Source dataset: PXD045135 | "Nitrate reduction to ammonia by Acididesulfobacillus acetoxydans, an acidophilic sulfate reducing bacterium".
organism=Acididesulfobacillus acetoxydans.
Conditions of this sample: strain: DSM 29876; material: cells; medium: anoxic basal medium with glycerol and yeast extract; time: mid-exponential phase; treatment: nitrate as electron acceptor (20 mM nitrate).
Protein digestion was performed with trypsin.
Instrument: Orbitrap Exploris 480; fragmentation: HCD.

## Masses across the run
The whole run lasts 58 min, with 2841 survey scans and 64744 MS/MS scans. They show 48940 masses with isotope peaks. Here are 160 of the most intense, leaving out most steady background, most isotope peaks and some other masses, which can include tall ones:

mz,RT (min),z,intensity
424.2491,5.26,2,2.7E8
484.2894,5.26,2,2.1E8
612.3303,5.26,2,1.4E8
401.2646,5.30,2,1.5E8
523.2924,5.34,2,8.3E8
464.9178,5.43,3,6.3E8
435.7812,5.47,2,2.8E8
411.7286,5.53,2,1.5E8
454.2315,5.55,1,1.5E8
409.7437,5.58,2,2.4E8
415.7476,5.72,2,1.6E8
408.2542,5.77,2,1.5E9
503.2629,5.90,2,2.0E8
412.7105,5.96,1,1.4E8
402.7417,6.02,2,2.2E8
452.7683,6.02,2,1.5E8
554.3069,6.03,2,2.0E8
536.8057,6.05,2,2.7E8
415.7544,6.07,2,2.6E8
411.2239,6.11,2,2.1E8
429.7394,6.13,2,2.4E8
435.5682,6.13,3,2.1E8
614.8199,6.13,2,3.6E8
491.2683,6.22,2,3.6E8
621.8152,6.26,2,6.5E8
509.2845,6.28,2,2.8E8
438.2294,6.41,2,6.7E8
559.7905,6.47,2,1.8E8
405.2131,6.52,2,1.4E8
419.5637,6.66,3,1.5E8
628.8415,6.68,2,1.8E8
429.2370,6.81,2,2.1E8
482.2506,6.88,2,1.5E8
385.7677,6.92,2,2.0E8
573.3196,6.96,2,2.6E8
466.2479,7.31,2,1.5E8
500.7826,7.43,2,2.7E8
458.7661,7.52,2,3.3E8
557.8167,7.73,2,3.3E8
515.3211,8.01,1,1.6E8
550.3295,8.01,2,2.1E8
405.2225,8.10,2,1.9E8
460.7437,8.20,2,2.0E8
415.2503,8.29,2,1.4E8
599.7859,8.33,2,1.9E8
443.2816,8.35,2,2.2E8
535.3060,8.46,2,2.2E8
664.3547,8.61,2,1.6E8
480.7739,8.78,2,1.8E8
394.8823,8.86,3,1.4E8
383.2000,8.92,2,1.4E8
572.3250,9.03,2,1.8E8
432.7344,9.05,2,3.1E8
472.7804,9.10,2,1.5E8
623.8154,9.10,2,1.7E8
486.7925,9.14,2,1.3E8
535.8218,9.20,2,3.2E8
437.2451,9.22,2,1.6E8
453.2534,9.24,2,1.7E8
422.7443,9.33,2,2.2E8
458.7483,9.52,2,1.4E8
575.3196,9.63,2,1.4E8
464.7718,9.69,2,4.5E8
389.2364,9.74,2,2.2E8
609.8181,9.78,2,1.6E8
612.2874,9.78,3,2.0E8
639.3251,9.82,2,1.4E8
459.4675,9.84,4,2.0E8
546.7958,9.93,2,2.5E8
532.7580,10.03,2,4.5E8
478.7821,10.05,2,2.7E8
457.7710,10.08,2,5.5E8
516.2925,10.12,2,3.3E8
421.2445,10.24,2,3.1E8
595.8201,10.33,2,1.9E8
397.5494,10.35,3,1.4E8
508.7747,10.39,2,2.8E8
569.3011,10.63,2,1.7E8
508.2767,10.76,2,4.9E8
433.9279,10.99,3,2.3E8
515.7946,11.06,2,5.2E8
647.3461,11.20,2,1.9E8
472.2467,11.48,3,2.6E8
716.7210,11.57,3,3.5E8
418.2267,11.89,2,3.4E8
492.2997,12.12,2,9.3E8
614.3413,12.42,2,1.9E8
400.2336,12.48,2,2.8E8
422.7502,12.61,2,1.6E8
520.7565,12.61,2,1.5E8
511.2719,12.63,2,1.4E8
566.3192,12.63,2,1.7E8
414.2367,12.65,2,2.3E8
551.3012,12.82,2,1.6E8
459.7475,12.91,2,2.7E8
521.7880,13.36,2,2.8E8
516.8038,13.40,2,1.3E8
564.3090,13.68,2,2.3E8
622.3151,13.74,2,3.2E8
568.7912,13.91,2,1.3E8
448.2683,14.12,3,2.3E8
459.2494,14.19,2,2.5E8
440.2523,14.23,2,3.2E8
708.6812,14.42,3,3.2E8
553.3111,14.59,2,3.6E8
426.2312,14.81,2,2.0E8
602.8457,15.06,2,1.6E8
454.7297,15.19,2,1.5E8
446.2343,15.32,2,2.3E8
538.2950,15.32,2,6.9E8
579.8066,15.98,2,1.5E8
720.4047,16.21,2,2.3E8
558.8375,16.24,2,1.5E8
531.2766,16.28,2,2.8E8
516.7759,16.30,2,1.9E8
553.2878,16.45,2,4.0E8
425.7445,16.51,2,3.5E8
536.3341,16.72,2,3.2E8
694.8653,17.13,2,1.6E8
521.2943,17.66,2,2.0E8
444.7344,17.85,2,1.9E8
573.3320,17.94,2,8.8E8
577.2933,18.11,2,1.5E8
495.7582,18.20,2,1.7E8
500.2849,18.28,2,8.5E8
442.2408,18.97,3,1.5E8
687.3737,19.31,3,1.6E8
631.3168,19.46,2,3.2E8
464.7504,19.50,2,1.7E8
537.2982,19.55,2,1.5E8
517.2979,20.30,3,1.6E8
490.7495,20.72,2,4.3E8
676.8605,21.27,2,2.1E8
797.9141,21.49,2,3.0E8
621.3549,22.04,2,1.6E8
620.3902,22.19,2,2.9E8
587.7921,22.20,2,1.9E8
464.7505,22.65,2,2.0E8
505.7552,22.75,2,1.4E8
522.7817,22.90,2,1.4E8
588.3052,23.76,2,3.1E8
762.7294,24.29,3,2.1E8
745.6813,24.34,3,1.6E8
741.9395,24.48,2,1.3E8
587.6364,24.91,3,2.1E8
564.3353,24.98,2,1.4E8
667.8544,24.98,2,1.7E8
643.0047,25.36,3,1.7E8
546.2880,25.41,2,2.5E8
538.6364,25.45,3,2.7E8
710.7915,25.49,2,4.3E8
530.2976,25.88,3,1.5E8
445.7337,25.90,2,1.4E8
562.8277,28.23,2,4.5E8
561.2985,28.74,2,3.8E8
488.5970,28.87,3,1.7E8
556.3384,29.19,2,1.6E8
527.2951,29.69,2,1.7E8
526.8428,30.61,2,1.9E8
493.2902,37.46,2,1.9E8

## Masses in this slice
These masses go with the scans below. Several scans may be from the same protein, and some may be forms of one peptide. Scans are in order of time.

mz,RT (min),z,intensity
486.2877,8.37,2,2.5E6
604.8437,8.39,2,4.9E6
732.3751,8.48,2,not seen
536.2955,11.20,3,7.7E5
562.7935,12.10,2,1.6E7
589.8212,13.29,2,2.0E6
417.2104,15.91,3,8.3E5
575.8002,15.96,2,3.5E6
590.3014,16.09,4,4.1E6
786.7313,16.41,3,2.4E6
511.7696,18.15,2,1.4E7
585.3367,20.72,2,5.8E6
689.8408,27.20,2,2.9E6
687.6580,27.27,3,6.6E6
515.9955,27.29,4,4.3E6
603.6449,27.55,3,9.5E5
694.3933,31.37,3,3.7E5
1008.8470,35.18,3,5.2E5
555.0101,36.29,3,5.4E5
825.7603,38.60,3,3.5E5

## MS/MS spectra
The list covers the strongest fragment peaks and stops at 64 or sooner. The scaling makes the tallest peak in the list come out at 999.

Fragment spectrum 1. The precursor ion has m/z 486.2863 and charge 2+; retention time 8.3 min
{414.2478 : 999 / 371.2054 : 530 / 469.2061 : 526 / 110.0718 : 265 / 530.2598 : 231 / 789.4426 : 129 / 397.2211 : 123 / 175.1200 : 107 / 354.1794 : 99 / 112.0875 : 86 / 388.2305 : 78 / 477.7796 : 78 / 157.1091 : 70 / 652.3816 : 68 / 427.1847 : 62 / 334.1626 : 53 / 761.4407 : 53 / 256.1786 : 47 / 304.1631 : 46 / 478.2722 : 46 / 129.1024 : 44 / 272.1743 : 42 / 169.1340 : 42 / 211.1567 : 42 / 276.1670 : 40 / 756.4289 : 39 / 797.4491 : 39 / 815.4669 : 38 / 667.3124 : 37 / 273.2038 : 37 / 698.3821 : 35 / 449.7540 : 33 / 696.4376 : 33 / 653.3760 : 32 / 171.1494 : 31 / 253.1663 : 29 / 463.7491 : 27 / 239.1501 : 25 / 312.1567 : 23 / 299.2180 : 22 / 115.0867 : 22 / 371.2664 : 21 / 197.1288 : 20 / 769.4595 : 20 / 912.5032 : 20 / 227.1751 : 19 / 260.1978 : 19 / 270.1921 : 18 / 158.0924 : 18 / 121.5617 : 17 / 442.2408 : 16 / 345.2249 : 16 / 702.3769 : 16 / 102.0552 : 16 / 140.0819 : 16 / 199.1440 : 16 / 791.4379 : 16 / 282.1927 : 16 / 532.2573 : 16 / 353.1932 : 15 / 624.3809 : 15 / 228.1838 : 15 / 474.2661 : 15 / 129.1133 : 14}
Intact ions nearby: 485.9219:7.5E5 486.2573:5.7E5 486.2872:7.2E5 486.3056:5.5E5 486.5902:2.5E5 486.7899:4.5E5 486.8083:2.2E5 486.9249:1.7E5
What each peak is:
y1: 175.1200
y3: 345.2249
y4: 474.2661
y6: 702.3769
y7: 815.4669
b2: 270.1921
b6: 698.3821
b7: 797.4491
y1-H2O: 157.1091
y1-NH3: 158.0924
y2-H2O: 256.1786
b2-NH3: 253.1663
a1: 129.1133
a7: 769.4595
Imm-E: 102.0552
Imm-R-NH3: 112.0875
Potential peptides:
- RLVEEAVR (very likely, 90%)
From: RNA polymerase sigma factor 54 interaction domain protein (DEACI_0392, A0A8S0Y1P5)

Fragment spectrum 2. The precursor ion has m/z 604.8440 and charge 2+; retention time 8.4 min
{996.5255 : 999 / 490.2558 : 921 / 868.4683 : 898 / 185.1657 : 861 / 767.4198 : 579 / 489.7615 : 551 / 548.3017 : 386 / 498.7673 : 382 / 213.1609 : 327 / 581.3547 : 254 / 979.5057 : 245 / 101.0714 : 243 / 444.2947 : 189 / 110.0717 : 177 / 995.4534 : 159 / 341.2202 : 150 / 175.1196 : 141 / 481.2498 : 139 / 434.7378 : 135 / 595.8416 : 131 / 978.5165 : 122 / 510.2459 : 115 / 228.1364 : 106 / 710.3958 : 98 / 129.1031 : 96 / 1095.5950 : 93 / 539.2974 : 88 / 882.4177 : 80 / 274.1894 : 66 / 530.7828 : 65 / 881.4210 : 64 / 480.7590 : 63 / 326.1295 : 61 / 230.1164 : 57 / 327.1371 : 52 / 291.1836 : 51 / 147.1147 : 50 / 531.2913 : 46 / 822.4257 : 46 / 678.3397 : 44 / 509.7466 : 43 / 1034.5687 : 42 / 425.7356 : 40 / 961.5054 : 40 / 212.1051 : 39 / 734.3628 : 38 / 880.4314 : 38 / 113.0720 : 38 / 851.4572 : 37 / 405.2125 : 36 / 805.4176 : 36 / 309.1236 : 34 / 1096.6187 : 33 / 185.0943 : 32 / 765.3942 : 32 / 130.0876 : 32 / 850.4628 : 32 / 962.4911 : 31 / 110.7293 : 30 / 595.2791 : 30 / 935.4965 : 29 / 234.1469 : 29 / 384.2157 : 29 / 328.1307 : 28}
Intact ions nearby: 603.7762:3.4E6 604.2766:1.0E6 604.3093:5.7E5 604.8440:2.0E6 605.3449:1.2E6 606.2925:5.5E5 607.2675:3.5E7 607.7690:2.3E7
What each peak is:
y1: 175.1196
y2: 274.1894
y4: 444.2947
y5: 581.3547
y5++: 291.1836
y6: 710.3958
y7: 767.4198
y7++: 384.2157
y8: 868.4683
y8++: 434.7378
y9: 996.5255
y9++: 498.7673
y10: 1095.5950
y10++: 548.3017
b2: 213.1609
b3: 341.2202
b7: 765.3942
b9: 935.4965
b10: 1034.5687
y8-H2O: 850.4628
y8-H2O++: 425.7356
y9-H2O: 978.5165
y9-NH3: 979.5057
y9-H2O++: 489.7615
y9-NH3++: 490.2558
y10-H2O++: 539.2974
a2: 185.1657
prec-H2O++: 595.8416
internal QT-H2O: 212.1051
internal VQ: 228.1364
internal QT: 230.1164
Imm-Q: 101.0714
Imm-H: 110.0717
Potential peptides:
- IVQTGEHGIVR (near certain, 99%)
From: RNA polymerase sigma factor 54 interaction domain protein (DEACI_0392, A0A8S0Y1P5)

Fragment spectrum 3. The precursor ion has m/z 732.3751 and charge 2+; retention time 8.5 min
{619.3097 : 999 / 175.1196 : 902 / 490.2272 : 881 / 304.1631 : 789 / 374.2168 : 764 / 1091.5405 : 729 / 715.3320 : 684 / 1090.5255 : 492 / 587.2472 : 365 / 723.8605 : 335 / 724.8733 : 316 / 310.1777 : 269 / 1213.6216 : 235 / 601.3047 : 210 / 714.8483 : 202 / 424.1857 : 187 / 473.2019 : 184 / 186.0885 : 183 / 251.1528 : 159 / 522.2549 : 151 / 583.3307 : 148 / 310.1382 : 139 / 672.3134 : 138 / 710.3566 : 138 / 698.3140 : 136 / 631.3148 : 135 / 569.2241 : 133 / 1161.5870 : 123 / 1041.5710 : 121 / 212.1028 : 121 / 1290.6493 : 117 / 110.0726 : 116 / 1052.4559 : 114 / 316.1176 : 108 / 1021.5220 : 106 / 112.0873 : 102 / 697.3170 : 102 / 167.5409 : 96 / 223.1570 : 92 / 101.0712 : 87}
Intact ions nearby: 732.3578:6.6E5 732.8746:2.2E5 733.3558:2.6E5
What each peak is:
y1: 175.1196
y3: 374.2168
b2: 186.0885
b6: 583.3307
b10: 1090.5255
b11: 1161.5870
y11-NH3++: 631.3148
prec-NH3++: 723.8605
Imm-Q: 101.0712
Imm-R-NH3: 112.0873
Potential peptides:
- GQAGLRQTYDAQR (very likely, 90%)
From: Nitrate reductase (DEACI_2562, A0A8S0WZB7)

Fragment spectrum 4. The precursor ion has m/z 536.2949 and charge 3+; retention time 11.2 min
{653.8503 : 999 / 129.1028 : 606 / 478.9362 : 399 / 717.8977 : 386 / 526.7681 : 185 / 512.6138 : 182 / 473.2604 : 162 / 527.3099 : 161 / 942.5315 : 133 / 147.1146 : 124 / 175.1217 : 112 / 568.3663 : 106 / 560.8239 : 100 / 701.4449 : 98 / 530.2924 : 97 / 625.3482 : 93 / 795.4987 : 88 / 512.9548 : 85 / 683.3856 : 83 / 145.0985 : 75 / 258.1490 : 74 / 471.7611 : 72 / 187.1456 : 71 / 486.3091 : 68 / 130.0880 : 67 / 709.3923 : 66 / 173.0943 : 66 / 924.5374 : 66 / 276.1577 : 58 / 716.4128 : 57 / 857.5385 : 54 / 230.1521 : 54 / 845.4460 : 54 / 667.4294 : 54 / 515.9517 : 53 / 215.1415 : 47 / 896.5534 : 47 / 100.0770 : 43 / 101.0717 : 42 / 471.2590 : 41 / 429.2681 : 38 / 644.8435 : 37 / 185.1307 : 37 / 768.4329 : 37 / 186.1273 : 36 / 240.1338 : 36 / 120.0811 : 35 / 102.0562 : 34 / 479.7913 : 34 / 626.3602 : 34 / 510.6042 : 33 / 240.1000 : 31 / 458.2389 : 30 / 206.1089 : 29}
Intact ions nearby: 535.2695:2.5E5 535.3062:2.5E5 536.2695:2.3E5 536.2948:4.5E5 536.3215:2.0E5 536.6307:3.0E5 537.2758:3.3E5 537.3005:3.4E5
What each peak is:
y1: 175.1217
y9++: 560.8239
y10++: 625.3482
y11++: 653.8503
y12++: 717.8977
y12+++: 478.9362
y13++: 768.4329
b2: 173.0943
y11-H2O++: 644.8435
y12-NH3++: 709.3923
a2: 145.0985
prec-H2O+++: 530.2924
Imm-Q: 101.0717
Imm-E: 102.0562
Imm-F: 120.0811
Potential peptides:
- ATKGEQTFTQAIRR (very likely, 90%)
From: Nitrate reductase (DEACI_2562, A0A8S0WZB7)

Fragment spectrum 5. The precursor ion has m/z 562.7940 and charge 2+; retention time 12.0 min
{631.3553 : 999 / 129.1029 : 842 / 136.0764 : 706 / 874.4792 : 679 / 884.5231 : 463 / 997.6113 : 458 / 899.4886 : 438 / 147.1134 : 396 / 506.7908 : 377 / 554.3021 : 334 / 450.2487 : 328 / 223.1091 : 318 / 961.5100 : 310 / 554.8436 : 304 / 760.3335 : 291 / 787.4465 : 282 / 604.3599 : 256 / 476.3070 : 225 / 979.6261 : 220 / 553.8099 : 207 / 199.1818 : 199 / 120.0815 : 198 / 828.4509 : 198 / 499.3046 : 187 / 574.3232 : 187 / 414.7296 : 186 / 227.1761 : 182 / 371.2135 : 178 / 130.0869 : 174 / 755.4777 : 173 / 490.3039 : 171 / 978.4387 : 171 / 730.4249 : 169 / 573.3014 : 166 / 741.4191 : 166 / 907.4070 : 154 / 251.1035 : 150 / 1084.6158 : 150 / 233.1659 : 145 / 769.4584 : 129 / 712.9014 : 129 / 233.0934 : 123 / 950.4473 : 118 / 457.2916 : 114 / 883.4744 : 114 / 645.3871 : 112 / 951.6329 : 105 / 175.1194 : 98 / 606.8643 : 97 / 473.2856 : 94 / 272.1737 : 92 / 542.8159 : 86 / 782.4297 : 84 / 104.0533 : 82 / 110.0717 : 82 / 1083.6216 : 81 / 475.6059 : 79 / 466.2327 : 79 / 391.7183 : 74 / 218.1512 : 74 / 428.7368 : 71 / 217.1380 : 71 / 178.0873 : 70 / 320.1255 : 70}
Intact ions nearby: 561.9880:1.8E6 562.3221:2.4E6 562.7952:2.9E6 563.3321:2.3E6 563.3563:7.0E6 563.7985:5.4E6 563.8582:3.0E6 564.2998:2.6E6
What each peak is:
y1: 175.1194
y4: 473.2856
y6: 631.3553
y7: 730.4249
y8: 787.4465
y9: 874.4792
y10: 961.5100
b2: 251.1035
y9-H2O++: 428.7368
b2-H2O: 233.0934
b3-H2O: 320.1255
a2: 223.1091
Imm-Y: 136.0764
Potential peptides:
- YSSGVGTALNR (near certain, 99%)
From: Nitrate reductase (DEACI_2562, A0A8S0WZB7)
Apparently also in the isolation window: KLELREPIK, charge 2, m/z 563.36; its peaks: y1 147.1134, y6 755.4777, b6 769.4584, y7 884.5231, y8 997.6113

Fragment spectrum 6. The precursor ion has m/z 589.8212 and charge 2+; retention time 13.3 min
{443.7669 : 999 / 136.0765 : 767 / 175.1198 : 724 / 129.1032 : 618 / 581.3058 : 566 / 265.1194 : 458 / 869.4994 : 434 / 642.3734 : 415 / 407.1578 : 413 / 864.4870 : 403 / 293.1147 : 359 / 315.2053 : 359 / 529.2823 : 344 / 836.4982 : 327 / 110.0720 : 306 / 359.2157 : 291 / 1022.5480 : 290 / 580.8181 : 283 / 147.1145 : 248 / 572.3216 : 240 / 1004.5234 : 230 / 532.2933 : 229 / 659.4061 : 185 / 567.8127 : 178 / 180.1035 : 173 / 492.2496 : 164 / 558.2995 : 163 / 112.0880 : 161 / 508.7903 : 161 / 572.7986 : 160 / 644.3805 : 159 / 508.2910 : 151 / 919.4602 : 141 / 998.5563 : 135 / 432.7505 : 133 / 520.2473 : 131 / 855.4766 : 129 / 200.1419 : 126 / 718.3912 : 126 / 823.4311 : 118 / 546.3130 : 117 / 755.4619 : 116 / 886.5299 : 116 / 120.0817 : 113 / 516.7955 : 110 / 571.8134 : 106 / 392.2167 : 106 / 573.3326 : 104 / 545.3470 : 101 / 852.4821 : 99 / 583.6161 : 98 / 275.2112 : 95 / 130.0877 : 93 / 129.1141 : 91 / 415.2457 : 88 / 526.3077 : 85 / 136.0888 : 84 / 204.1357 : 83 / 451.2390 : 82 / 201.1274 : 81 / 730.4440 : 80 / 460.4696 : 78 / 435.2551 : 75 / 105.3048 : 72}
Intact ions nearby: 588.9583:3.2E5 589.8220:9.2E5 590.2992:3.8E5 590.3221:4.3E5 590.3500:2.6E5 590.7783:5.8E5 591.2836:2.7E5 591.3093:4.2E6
What each peak is:
y1: 175.1198
y4: 546.3130
y5: 659.4061
y7: 886.5299
y7++: 443.7669
y8++: 508.2910
b2: 293.1147
b3: 407.1578
b4: 520.2473
b8: 1004.5234
y3-NH3: 415.2457
y4-NH3: 529.2823
y5-NH3: 642.3734
y6-NH3: 755.4619
y7-NH3: 869.4994
y7-NH3++: 435.2551
y8-NH3: 998.5563
a2: 265.1194
a4: 492.2496
prec-H2O++: 580.8181
prec-NH3++: 581.3058
Imm-R-NH3: 112.0880
Imm-R: 129.1141
Imm-Y: 136.0765
y8++ iso1: 508.7903
Potential peptides:
- YENILNTRR (near certain, 99%)
From: Nitrate reductase (DEACI_2562, A0A8S0WZB7)

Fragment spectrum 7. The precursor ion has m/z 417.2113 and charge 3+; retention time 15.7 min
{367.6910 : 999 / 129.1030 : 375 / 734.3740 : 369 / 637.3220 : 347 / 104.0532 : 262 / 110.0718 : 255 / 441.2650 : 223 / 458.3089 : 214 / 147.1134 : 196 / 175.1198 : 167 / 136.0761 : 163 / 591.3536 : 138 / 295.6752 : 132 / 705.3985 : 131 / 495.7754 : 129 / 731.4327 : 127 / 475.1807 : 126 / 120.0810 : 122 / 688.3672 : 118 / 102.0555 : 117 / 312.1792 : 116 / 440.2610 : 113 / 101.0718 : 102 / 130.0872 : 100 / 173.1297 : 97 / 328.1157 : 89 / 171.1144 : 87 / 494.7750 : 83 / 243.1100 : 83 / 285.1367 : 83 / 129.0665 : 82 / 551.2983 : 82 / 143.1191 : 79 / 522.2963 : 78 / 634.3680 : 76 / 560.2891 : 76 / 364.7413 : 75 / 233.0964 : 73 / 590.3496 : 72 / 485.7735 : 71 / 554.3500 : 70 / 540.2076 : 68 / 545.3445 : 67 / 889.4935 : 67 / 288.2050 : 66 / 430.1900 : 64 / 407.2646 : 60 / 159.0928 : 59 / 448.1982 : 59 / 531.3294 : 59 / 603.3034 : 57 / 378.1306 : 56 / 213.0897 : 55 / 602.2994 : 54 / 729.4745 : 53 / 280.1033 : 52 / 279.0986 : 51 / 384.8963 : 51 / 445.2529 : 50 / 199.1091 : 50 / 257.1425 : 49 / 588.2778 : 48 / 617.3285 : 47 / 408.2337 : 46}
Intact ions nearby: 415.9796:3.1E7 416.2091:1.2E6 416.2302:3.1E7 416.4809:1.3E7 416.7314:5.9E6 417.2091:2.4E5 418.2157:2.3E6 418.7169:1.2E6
What each peak is:
y1: 147.1134
y4: 590.3496
y4++: 295.6752
b2: 285.1367
b3: 448.1982
y1-H2O: 129.1030
y1-NH3: 130.0872
b3-H2O: 430.1900
a2: 257.1425
Imm-H: 110.0718
Imm-F: 120.0810
Imm-Y: 136.0761
Imm-W: 159.0928
Potential peptides:
- HFYPDTRWK (very likely, 95%)
From: Nitrate reductase (DEACI_2562, A0A8S0WZB7)

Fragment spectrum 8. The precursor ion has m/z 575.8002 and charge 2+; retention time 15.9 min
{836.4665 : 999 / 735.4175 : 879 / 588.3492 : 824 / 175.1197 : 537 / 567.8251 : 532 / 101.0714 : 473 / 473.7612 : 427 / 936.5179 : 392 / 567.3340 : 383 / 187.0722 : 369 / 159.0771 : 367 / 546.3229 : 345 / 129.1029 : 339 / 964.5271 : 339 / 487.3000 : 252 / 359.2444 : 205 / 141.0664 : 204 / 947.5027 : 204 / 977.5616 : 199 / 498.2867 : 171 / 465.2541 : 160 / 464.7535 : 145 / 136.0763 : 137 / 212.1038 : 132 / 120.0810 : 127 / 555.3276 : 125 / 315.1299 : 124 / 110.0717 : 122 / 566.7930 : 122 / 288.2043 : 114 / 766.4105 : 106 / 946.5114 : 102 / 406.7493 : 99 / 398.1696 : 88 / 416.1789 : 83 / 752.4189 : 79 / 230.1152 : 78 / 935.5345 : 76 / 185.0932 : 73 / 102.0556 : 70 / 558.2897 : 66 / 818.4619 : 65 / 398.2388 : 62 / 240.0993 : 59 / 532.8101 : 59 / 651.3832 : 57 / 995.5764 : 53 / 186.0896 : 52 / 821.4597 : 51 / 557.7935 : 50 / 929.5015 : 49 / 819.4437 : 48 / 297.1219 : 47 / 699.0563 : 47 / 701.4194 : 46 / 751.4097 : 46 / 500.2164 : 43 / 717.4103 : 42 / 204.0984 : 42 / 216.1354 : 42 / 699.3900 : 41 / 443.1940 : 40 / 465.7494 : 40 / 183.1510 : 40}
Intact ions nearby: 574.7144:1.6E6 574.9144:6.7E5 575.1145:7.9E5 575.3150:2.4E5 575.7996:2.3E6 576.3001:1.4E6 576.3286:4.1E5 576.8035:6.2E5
What each peak is:
y1: 175.1197
y2: 288.2043
y3: 359.2444
y4: 487.3000
y5: 588.3492
y6: 735.4175
y7: 836.4665
y8: 964.5271
b2: 187.0722
b3: 315.1299
b4: 416.1789
y6-H2O: 717.4103
y7-H2O: 818.4619
y7-NH3: 819.4437
y8-H2O: 946.5114
y8-NH3: 947.5027
y8-H2O++: 473.7612
b3-H2O: 297.1219
b4-H2O: 398.1696
a2: 159.0771
prec-H2O++: 566.7930
internal QT-H2O: 212.1038
internal QT: 230.1152
Imm-Q: 101.0714
Imm-E: 102.0556
Imm-F: 120.0810
Potential peptides:
- GEQTFTQAIR (near certain, 99%)
From: Nitrate reductase (DEACI_2562, A0A8S0WZB7)

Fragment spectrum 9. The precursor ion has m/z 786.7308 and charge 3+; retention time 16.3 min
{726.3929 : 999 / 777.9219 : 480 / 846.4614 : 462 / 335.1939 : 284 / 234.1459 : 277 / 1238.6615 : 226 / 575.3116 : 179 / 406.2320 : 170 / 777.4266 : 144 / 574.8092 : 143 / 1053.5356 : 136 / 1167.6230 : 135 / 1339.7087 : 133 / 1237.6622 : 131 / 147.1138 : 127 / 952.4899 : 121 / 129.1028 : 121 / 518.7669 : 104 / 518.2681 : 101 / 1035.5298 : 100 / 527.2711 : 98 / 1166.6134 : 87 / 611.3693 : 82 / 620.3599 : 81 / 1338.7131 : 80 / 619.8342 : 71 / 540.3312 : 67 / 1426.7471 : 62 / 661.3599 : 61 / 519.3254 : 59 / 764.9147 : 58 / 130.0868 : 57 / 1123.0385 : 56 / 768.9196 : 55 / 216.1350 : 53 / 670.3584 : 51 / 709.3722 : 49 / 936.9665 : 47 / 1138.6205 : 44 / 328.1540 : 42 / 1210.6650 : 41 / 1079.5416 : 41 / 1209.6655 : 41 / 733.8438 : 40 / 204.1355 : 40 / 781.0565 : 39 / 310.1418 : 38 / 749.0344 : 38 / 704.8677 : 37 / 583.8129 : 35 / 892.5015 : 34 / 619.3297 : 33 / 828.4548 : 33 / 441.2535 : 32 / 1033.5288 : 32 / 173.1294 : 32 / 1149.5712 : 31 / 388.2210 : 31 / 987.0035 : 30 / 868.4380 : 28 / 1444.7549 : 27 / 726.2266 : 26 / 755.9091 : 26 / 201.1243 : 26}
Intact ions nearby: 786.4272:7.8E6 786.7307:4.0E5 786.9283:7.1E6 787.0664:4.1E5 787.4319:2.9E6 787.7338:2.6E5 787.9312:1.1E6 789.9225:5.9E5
What each peak is:
y1: 147.1138
y2: 204.1355
y14++: 733.8438
y16++: 868.4380
y17++: 936.9665
y20++: 1079.5416
y21+++: 749.0344
b2: 201.1243
b8: 892.5015
y1-H2O: 129.1028
y1-NH3: 130.0868
a2: 173.1294
prec-NH3+++: 781.0565
Potential peptides:
- ISGEVHRLPGYSNTNALDTEGK (very likely, 90%)
From: Nitrate reductase (DEACI_2562, A0A8S0WZB7)
Apparently also in the isolation window: RGNIVADPETLATSK, charge 2, m/z 786.43; its peaks: y2 234.1459, y3 335.1939, y4 406.2320, b5 540.3312, b6 611.3693, y6 620.3599, b7 726.3929, y8 846.4614, b9 952.4899, b10 1053.5356, b12 1237.6622, b13 1338.7131

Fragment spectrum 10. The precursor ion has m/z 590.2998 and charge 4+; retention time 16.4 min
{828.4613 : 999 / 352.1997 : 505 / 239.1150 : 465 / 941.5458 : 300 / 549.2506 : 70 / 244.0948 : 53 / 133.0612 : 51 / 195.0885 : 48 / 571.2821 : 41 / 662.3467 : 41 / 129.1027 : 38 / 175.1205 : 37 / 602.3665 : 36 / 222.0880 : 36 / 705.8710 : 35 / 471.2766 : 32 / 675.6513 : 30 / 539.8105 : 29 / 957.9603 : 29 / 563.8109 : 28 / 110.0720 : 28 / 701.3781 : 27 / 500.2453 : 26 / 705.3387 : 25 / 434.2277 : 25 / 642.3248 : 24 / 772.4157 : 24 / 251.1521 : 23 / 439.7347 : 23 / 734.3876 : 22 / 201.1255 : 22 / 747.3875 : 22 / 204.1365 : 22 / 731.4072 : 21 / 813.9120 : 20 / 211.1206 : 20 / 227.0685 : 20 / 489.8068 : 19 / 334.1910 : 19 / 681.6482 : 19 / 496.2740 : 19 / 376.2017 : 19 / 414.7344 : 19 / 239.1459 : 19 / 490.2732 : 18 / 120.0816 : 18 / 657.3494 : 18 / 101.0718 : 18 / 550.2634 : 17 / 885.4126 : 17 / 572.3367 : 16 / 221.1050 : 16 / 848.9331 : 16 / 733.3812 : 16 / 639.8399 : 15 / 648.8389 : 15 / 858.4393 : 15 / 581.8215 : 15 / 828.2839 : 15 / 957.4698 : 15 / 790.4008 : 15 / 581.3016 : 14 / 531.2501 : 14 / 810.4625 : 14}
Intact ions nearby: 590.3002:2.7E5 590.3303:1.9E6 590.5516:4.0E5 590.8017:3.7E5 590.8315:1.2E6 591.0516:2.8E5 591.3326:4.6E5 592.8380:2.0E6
What each peak is:
y2: 204.1365
y4: 434.2277
y5: 549.2506
y6: 662.3467
y7: 733.3812
y15++: 790.4008
b2: 201.1255
b12++: 648.8389
b13++: 705.8710
b16++: 848.9331
b18+++: 642.3248
y1-H2O: 129.1027
y5-H2O: 531.2501
b12-H2O++: 639.8399
b14-H2O++: 747.3875
Imm-H: 110.0720
Potential peptides:
- ISGEVHRLPGYSNTNALDTEGK (very likely, 90%)
From: Nitrate reductase (DEACI_2562, A0A8S0WZB7)
Apparently also in the isolation window: THLPEGVLTGR, charge 2, m/z 590.33; its peaks: y1 175.1205, b2 239.1150, b3 352.1997, y6 602.3665, y7 731.4072, b7 734.3876, y8 828.4613, y9 941.5458

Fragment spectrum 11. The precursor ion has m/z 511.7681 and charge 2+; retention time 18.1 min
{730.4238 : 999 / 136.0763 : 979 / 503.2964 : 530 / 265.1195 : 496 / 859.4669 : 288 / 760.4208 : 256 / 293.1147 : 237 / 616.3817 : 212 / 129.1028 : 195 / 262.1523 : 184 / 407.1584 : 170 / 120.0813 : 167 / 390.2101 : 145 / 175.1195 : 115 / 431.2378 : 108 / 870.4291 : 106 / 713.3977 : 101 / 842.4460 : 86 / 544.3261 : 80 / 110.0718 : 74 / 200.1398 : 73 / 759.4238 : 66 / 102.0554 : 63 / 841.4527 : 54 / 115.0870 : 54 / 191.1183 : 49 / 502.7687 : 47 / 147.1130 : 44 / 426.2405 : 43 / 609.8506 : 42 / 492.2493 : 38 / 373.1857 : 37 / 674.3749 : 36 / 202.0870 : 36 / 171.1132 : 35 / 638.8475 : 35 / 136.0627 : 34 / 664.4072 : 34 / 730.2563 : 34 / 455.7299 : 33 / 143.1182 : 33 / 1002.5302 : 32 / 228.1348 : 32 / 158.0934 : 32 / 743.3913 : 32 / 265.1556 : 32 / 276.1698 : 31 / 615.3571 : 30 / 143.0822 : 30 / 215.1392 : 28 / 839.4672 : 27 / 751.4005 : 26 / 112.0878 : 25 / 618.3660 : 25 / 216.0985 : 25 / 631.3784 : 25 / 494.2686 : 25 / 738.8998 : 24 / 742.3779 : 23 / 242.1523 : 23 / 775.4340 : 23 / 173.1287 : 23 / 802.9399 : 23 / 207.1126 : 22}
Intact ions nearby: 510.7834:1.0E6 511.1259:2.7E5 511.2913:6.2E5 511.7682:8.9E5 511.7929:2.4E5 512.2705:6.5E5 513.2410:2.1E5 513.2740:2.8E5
Relative to scan 6, this peptide measures about 156.11 Da lighter. Shared peaks include scan 6's b2, b3 and y1. Shifted by that mass: that scan's y4 to 390.2101 (y3 here), y5 to 503.2964 (y4 here), y7 to 730.4238 (y6 here).
What each peak is:
y1: 175.1195
y2: 276.1698
y3: 390.2101
y4: 503.2964
y5: 616.3817
y6: 730.4238
y7: 859.4669
b2: 293.1147
b3: 407.1584
y1-NH3: 158.0934
y3-NH3: 373.1857
y6-NH3: 713.3977
y7-H2O: 841.4527
y7-NH3: 842.4460
a2: 265.1195
prec-H2O++: 502.7687
internal NI-CO: 200.1398
internal NT: 216.0985
internal NI: 228.1348
Imm-E: 102.0554
Imm-R-NH3: 112.0878
Imm-Y: 136.0763
Potential peptides:
- YENILNTR (near certain, 99%)
From: Nitrate reductase (DEACI_2562, A0A8S0WZB7)

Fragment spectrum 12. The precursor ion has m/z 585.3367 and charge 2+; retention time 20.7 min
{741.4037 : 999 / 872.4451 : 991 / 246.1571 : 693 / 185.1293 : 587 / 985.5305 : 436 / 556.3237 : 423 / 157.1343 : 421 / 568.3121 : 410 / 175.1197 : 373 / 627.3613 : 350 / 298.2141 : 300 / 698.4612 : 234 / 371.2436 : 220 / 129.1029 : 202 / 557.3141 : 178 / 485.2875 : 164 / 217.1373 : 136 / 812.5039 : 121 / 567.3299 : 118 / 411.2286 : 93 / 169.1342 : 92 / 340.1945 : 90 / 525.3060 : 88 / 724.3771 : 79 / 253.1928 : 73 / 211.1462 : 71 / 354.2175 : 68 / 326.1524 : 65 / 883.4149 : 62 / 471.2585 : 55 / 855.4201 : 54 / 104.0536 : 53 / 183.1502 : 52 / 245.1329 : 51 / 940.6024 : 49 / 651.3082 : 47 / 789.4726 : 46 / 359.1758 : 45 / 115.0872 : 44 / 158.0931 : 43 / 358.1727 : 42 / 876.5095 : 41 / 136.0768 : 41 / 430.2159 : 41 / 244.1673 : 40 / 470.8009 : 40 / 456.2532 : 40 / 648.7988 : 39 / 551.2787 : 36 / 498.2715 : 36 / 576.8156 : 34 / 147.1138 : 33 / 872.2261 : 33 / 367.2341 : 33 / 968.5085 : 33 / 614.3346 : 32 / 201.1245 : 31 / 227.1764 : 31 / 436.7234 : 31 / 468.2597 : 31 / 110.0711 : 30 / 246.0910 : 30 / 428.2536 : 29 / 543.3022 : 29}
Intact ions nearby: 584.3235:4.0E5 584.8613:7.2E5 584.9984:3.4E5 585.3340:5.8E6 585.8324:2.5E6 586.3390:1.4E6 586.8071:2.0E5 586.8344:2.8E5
What each peak is:
y1: 175.1197
y3: 371.2436
y4: 485.2875
y5: 556.3237
y6: 627.3613
y7: 741.4037
y8: 872.4451
y8++: 436.7234
y9: 985.5305
b2: 185.1293
b3: 298.2141
b5: 543.3022
b6: 614.3346
y1-NH3: 158.0931
y3-NH3: 354.2175
y4-NH3: 468.2597
y7-NH3: 724.3771
y8-NH3: 855.4201
y9-NH3: 968.5085
a2: 157.1343
prec-NH3++: 576.8156
internal LM-CO: 217.1373
internal LL: 227.1764
internal LM: 245.1329
internal MN: 246.0910
internal LMN: 359.1758
internal LMNA: 430.2159
Imm-M: 104.0536
Potential peptides:
- ALLMNAANPVR (very likely, 90%)
From: Nitrate reductase (DEACI_2562, A0A8S0WZB7)
Apparently also in the isolation window: VEKNPLLSLR, charge 2, m/z 584.86; its peaks: b4 471.2585, b5 568.3121, y6 698.4612, y7 812.5039, y8 940.6024

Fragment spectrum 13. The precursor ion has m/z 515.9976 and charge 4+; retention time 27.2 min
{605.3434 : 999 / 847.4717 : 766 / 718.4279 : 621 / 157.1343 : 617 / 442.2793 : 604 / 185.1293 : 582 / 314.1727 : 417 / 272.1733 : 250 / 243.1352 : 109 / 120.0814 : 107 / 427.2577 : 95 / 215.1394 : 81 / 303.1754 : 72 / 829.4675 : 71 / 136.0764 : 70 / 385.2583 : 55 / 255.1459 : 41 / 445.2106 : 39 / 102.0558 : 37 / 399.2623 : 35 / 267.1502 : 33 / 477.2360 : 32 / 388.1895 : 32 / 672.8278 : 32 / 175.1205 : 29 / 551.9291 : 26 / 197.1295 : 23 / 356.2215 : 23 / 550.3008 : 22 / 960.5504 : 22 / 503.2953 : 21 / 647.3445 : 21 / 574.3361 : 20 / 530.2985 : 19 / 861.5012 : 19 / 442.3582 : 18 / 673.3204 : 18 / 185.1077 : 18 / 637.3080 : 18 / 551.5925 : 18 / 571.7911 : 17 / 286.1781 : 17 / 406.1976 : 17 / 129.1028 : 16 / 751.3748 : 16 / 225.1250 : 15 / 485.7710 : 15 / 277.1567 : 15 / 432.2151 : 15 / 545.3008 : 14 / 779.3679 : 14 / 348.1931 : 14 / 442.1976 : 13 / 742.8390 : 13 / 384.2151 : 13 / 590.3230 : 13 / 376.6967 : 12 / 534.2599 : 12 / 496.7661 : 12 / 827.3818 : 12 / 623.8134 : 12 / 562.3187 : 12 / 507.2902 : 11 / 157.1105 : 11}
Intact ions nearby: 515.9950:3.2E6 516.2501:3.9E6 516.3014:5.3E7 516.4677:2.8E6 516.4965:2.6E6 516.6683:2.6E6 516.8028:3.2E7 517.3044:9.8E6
What each peak is:
y7: 751.3748
y13++: 742.8390
y15+++: 551.5925
y1-H2O: 129.1028
y6-NH3: 637.3080
a2: 267.1502
Imm-E: 102.0558
Imm-F: 120.0814
y15+++ iso1: 551.9291
Potential peptides:
- FFNPAEWSHGHPSFAMAK (toss-up, 60%)
From: Nitrate reductase (DEACI_2562, A0A8S0WZB7), if the peptide is right
Apparently also in the isolation window: ALELYGIPR, charge 2, m/z 516.30; its peaks: y1 175.1205, b2 185.1293, y2 272.1733, b3 314.1727, y3 385.2583, b4 427.2577, y4 442.2793, y5 605.3434, b6 647.3445, y6 718.4279, y7 847.4717, y8 960.5504

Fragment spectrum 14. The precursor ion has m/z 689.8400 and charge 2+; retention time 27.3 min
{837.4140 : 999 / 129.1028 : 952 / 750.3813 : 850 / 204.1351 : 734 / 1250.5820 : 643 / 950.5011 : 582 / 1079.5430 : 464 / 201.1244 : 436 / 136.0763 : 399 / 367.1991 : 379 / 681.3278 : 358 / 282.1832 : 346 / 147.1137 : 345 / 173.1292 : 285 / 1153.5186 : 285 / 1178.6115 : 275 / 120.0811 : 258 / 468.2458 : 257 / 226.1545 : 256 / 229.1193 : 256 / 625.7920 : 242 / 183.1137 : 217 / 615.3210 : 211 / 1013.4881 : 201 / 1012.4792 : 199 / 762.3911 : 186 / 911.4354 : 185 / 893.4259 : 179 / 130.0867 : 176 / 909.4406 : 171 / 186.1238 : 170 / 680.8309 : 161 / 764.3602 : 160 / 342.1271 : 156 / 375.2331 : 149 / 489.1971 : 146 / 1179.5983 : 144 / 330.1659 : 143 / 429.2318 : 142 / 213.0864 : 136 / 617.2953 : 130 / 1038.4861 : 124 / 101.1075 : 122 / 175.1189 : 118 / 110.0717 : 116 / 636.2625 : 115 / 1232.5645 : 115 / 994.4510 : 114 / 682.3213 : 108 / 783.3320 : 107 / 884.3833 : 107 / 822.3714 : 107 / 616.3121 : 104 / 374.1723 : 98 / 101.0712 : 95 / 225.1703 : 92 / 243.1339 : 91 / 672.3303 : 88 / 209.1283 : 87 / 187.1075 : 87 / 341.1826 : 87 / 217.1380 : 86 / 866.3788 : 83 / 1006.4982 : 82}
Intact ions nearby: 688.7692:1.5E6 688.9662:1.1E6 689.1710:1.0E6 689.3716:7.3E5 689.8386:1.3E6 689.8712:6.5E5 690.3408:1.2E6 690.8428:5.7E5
What each peak is:
y1: 147.1137
y2: 204.1351
y3: 367.1991
y4: 468.2458
y5: 615.3210
y6: 762.3911
y7: 909.4406
y8: 1038.4861
y9: 1153.5186
y10: 1250.5820
y10++: 625.7920
b2: 226.1545
b3: 341.1826
b5: 617.2953
b6: 764.3602
b7: 911.4354
b8: 1012.4792
b10: 1232.5645
y1-H2O: 129.1028
y1-NH3: 130.0867
y2-H2O: 186.1238
y2-NH3: 187.1075
b2-NH3: 209.1283
b6-NH3++: 374.1723
b7-H2O: 893.4259
b8-H2O: 994.4510
a1: 101.1075
prec-H2O++: 680.8309
prec-NH3++: 681.3278
internal PD: 213.0864
internal PDEF: 489.1971
internal PDEFFF: 783.3320
Imm-F: 120.0811
Imm-Y: 136.0763
b8 iso1: 1013.4881
Potential peptides:
- KPDEFFFTYGK (near certain, 99%)
From: Nitrate reductase (DEACI_2562, A0A8S0WZB7)

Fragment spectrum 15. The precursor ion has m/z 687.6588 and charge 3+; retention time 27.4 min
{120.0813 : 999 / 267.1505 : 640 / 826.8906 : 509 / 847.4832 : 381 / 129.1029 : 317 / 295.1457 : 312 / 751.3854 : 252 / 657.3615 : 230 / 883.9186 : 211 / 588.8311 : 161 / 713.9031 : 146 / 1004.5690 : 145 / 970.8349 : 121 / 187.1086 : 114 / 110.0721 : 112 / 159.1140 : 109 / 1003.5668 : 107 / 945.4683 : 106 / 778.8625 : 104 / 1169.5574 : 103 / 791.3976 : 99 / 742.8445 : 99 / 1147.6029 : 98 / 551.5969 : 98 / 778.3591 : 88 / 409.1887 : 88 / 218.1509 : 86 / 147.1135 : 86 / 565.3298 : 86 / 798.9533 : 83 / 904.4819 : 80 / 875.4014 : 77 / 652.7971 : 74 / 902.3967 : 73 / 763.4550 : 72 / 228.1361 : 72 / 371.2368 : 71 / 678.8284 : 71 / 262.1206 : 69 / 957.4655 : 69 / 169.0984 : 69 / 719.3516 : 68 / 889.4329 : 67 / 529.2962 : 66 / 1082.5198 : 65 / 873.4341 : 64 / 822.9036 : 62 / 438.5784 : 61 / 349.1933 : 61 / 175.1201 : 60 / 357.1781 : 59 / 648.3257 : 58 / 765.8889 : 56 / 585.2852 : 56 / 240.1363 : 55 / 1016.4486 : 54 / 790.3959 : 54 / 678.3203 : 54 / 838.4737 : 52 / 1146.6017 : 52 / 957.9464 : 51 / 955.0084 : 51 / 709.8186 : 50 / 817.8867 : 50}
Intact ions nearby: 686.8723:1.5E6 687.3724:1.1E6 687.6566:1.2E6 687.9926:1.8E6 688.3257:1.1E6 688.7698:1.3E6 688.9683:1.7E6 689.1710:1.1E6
What each peak is:
y1: 147.1135
y2: 218.1509
y3: 349.1933
y7: 751.3854
y9: 945.4683
y10: 1082.5198
y11: 1169.5574
y11++: 585.2852
y12++: 678.3203
y13++: 742.8445
y14++: 778.3591
y15++: 826.8906
y15+++: 551.5969
y16++: 883.9186
b2: 295.1457
b3: 409.1887
y1-H2O: 129.1029
y15-H2O++: 817.8867
y16-NH3++: 875.4014
a2: 267.1505
internal PA: 169.0984
internal FN: 262.1206
Imm-H: 110.0721
Imm-F: 120.0813
y14++ iso1: 778.8625
Potential peptides:
- FFNPAEWSHGHPSFAMAK (near certain, 99%)
From: Nitrate reductase (DEACI_2562, A0A8S0WZB7)

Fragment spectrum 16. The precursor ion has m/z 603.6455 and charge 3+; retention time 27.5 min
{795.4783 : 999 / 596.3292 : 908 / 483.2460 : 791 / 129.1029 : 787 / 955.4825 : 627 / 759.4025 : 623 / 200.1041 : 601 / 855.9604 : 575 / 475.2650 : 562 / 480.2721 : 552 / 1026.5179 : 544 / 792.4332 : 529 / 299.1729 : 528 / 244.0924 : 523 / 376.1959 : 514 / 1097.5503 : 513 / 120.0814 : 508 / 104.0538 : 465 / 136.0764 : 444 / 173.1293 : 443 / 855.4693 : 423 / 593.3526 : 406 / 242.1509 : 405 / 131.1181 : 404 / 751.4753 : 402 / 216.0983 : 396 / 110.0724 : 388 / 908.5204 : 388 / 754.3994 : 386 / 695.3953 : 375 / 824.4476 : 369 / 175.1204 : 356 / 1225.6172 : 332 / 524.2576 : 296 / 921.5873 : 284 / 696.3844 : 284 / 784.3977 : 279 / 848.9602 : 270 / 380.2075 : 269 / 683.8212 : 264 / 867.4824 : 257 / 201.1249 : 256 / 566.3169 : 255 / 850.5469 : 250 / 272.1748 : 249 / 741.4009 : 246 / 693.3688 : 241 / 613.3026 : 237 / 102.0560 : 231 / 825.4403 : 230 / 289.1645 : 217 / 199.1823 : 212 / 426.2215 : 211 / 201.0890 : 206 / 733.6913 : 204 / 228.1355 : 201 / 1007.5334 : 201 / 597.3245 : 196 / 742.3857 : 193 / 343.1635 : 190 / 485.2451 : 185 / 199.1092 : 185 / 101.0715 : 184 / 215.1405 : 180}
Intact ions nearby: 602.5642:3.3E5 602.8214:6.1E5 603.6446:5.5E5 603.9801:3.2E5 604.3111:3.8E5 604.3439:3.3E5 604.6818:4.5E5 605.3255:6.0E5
What each peak is:
y1: 175.1204
y2: 289.1645
y3: 426.2215
y4: 483.2460
y5: 596.3292
y6: 695.3953
y7: 824.4476
y8: 955.4825
y9: 1026.5179
y10: 1097.5503
y11: 1225.6172
y11++: 613.3026
y14++: 784.3977
b2: 242.1509
b4: 485.2451
internal VQA: 299.1729
internal DQV: 343.1635
Imm-Q: 101.0715
Imm-E: 102.0560
Imm-M: 104.0538
Imm-H: 110.0724
Potential peptides:
- LQDQVQAAMEVIGHNR (near certain, 99%)
From: RNA polymerase sigma factor 54 interaction domain protein (DEACI_0392, A0A8S0Y1P5)

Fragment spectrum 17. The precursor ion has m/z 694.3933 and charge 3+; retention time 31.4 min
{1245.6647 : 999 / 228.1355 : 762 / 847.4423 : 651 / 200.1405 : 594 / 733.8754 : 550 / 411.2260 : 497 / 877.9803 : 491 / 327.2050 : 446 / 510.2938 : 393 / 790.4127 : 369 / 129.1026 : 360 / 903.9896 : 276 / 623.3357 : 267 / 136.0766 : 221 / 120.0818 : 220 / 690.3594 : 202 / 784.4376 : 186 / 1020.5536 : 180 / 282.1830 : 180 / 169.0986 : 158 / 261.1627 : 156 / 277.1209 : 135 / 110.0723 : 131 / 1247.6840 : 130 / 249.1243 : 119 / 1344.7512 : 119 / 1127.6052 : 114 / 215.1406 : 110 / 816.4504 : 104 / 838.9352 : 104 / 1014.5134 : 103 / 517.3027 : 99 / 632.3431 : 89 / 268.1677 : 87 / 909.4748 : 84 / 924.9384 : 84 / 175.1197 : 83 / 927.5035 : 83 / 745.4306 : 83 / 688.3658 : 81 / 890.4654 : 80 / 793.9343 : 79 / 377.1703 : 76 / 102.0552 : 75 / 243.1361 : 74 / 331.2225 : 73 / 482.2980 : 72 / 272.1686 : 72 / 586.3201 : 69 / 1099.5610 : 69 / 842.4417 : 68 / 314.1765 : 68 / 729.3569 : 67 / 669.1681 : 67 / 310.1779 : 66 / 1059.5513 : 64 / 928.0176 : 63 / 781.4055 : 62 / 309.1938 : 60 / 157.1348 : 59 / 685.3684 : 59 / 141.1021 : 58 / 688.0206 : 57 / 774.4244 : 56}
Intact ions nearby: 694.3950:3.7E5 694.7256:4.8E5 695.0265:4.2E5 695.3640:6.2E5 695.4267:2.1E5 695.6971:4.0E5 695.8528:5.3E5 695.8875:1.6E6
What each peak is:
y6: 632.3431
y7: 745.4306
y10: 1020.5536
y12: 1245.6647
y12++: 623.3357
y15++: 793.9343
y17++: 877.9803
y18++: 927.5035
b2: 228.1355
b3: 327.2050
y1-H2O: 129.1026
b3-H2O: 309.1938
b3-NH3: 310.1779
b12-H2O: 1247.6840
a2: 200.1405
internal PA-CO: 141.1021
internal PA: 169.0986
internal LE-CO: 215.1406
internal LE: 243.1361
internal VPA: 268.1677
internal PAL: 282.1830
internal PALE: 411.2260
internal PALEV: 510.2938
Imm-E: 102.0552
Imm-F: 120.0818
Potential peptides:
- NLVPALEVPQGFALDGNKAK (near certain, 99%)
From: Nitrate reductase (DEACI_2562, A0A8S0WZB7)

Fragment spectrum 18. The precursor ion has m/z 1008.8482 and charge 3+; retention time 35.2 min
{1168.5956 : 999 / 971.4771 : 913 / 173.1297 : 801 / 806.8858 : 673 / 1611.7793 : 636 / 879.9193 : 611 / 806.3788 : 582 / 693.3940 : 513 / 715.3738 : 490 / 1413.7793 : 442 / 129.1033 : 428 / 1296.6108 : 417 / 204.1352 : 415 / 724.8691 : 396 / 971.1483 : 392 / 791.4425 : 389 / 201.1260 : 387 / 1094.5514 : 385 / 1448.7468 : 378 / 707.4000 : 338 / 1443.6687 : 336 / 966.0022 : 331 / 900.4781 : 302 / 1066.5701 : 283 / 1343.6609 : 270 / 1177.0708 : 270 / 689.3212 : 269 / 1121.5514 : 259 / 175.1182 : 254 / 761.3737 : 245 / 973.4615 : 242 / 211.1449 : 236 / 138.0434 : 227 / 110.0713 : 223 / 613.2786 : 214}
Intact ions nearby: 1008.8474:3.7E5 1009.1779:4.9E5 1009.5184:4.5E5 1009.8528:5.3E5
What each peak is:
y2: 204.1352
y7: 761.3737
y10: 1094.5514
y12: 1296.6108
y13: 1443.6687
y15: 1611.7793
y15++: 806.3788
y16++: 879.9193
b2: 201.1260
b7: 715.3738
b9: 900.4781
b14: 1413.7793
b14++: 707.4000
b16++: 791.4425
b19++: 966.0022
y1-H2O: 129.1033
a2: 173.1297
y15++ iso1: 806.8858
Potential peptides:
- SIADKAEGKPGVIFPAFSDYGLEEAVEGK (very likely, 90%)
From: Nitrate reductase (DEACI_2562, A0A8S0WZB7)

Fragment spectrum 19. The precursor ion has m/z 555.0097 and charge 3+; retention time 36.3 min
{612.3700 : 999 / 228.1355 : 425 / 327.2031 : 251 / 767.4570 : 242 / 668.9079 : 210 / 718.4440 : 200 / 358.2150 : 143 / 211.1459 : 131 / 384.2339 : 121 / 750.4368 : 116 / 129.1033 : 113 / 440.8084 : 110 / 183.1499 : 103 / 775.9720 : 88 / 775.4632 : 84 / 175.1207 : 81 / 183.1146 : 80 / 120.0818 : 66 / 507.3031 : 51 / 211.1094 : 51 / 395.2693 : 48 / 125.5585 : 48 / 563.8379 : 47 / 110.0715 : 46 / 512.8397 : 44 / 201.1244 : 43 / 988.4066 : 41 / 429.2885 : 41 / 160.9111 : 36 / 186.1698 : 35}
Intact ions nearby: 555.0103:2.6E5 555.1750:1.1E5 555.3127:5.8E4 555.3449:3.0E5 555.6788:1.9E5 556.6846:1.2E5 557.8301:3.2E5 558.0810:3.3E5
What each peak is:
y1: 175.1207
y6: 767.4570
y6++: 384.2339
y8++: 507.3031
y9++: 563.8379
y10++: 612.3700
y11++: 668.9079
y12++: 718.4440
y13++: 775.4632
b2: 228.1355
b3: 327.2031
y6-NH3: 750.4368
b2-NH3: 211.1094
internal IP-CO: 183.1499
internal IP: 211.1459
internal PLF: 358.2150
Imm-F: 120.0818
y13++ iso1: 775.9720
Potential peptides:
- LNVIPLFVPPLRER (near certain, 99%)
From: RNA polymerase sigma factor 54 interaction domain protein (DEACI_0392, A0A8S0Y1P5)

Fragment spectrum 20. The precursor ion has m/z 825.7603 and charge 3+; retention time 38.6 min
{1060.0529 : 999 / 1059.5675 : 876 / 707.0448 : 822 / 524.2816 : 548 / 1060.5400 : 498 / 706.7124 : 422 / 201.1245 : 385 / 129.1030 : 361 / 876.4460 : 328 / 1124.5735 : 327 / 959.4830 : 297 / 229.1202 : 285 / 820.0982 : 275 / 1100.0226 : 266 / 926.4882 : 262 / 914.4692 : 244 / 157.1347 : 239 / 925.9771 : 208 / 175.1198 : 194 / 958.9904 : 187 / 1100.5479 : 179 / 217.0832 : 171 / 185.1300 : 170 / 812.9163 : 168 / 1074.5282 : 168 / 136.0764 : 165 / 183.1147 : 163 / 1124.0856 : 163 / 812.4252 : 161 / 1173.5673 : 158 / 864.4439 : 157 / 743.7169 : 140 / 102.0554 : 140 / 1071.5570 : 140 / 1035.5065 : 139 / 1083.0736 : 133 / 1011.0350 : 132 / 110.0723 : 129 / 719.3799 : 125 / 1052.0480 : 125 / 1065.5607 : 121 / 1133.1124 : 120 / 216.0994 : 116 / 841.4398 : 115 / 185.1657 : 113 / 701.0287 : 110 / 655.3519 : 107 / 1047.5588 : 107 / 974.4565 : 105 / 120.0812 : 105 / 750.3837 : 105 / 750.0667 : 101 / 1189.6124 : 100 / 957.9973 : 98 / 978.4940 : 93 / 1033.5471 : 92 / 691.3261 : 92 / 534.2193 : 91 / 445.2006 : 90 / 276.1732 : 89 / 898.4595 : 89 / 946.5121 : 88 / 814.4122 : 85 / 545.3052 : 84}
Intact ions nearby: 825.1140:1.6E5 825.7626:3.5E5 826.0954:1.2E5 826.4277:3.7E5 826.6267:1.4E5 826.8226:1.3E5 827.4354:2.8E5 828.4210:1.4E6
What each peak is:
y1: 175.1198
y8: 1047.5588
y8++: 524.2816
y11++: 719.3799
y12++: 812.4252
y13++: 876.4460
y14++: 925.9771
y16++: 1011.0350
y17++: 1059.5675
y17+++: 706.7124
y18++: 1124.0856
b2: 229.1202
b15-NH3++: 958.9904
a1: 102.0554
a2: 201.1245
prec-NH3+++: 820.0982
Imm-F: 120.0812
Imm-Y: 136.0764
y17+++ iso1: 707.0448
Potential peptides:
- EVEPGLVQWFKDYRWPGNVR (very likely, 90%)
From: RNA polymerase sigma factor 54 interaction domain protein (DEACI_0392, A0A8S0Y1P5)

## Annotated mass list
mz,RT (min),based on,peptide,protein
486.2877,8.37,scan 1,RLVEEAVR,RNA polymerase sigma factor 54 interaction domain protein (A0A8S0Y1P5)
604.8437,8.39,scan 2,IVQTGEHGIVR,RNA polymerase sigma factor 54 interaction domain protein (A0A8S0Y1P5)
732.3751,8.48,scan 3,GQAGLRQTYDAQR,Nitrate reductase (A0A8S0WZB7)
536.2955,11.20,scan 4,ATKGEQTFTQAIRR,Nitrate reductase (A0A8S0WZB7)
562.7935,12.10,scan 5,YSSGVGTALNR,Nitrate reductase (A0A8S0WZB7)
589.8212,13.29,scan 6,YENILNTRR,Nitrate reductase (A0A8S0WZB7)
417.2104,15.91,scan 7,HFYPDTRWK,Nitrate reductase (A0A8S0WZB7)
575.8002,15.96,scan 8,GEQTFTQAIR,Nitrate reductase (A0A8S0WZB7)
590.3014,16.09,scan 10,ISGEVHRLPGYSNTNALDTEGK,Nitrate reductase (A0A8S0WZB7)
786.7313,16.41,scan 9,ISGEVHRLPGYSNTNALDTEGK,Nitrate reductase (A0A8S0WZB7)
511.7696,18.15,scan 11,YENILNTR,Nitrate reductase (A0A8S0WZB7)
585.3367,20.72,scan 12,ALLMNAANPVR,Nitrate reductase (A0A8S0WZB7)
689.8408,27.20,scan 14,KPDEFFFTYGK,Nitrate reductase (A0A8S0WZB7)
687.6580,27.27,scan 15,FFNPAEWSHGHPSFAMAK,Nitrate reductase (A0A8S0WZB7)
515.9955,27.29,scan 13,FFNPAEWSHGHPSFAMAK (uncertain),"Nitrate reductase (A0A8S0WZB7), if the peptide is right"
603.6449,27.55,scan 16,LQDQVQAAMEVIGHNR,RNA polymerase sigma factor 54 interaction domain protein (A0A8S0Y1P5)
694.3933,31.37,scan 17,NLVPALEVPQGFALDGNKAK,Nitrate reductase (A0A8S0WZB7)
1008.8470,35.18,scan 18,SIADKAEGKPGVIFPAFSDYGLEEAVEGK,Nitrate reductase (A0A8S0WZB7)
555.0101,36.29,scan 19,LNVIPLFVPPLRER,RNA polymerase sigma factor 54 interaction domain protein (A0A8S0Y1P5)
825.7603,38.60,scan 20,EVEPGLVQWFKDYRWPGNVR,RNA polymerase sigma factor 54 interaction domain protein (A0A8S0Y1P5)

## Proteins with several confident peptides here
- Scans 1, 2, 16, 19 and 20: 5 peptides of RNA polymerase sigma factor 54 interaction domain protein (DEACI_0392, A0A8S0Y1P5). These scans cover residues 65-75, 156-171, 185-192, 338-351 and 376-395 of its 490 residues.
- Scans 3, 4, 5, 6, 7, 8, 9, 10, 11, 12, 14, 15, 17 and 18: 13 peptides of Nitrate reductase (DEACI_2562, A0A8S0WZB7). These scans cover residues 69-81, 307-348, 401-409, 468-514, 526-545, 653-666, 756-766 and 855-865 of its 889 residues. Scan 13 may belong here too.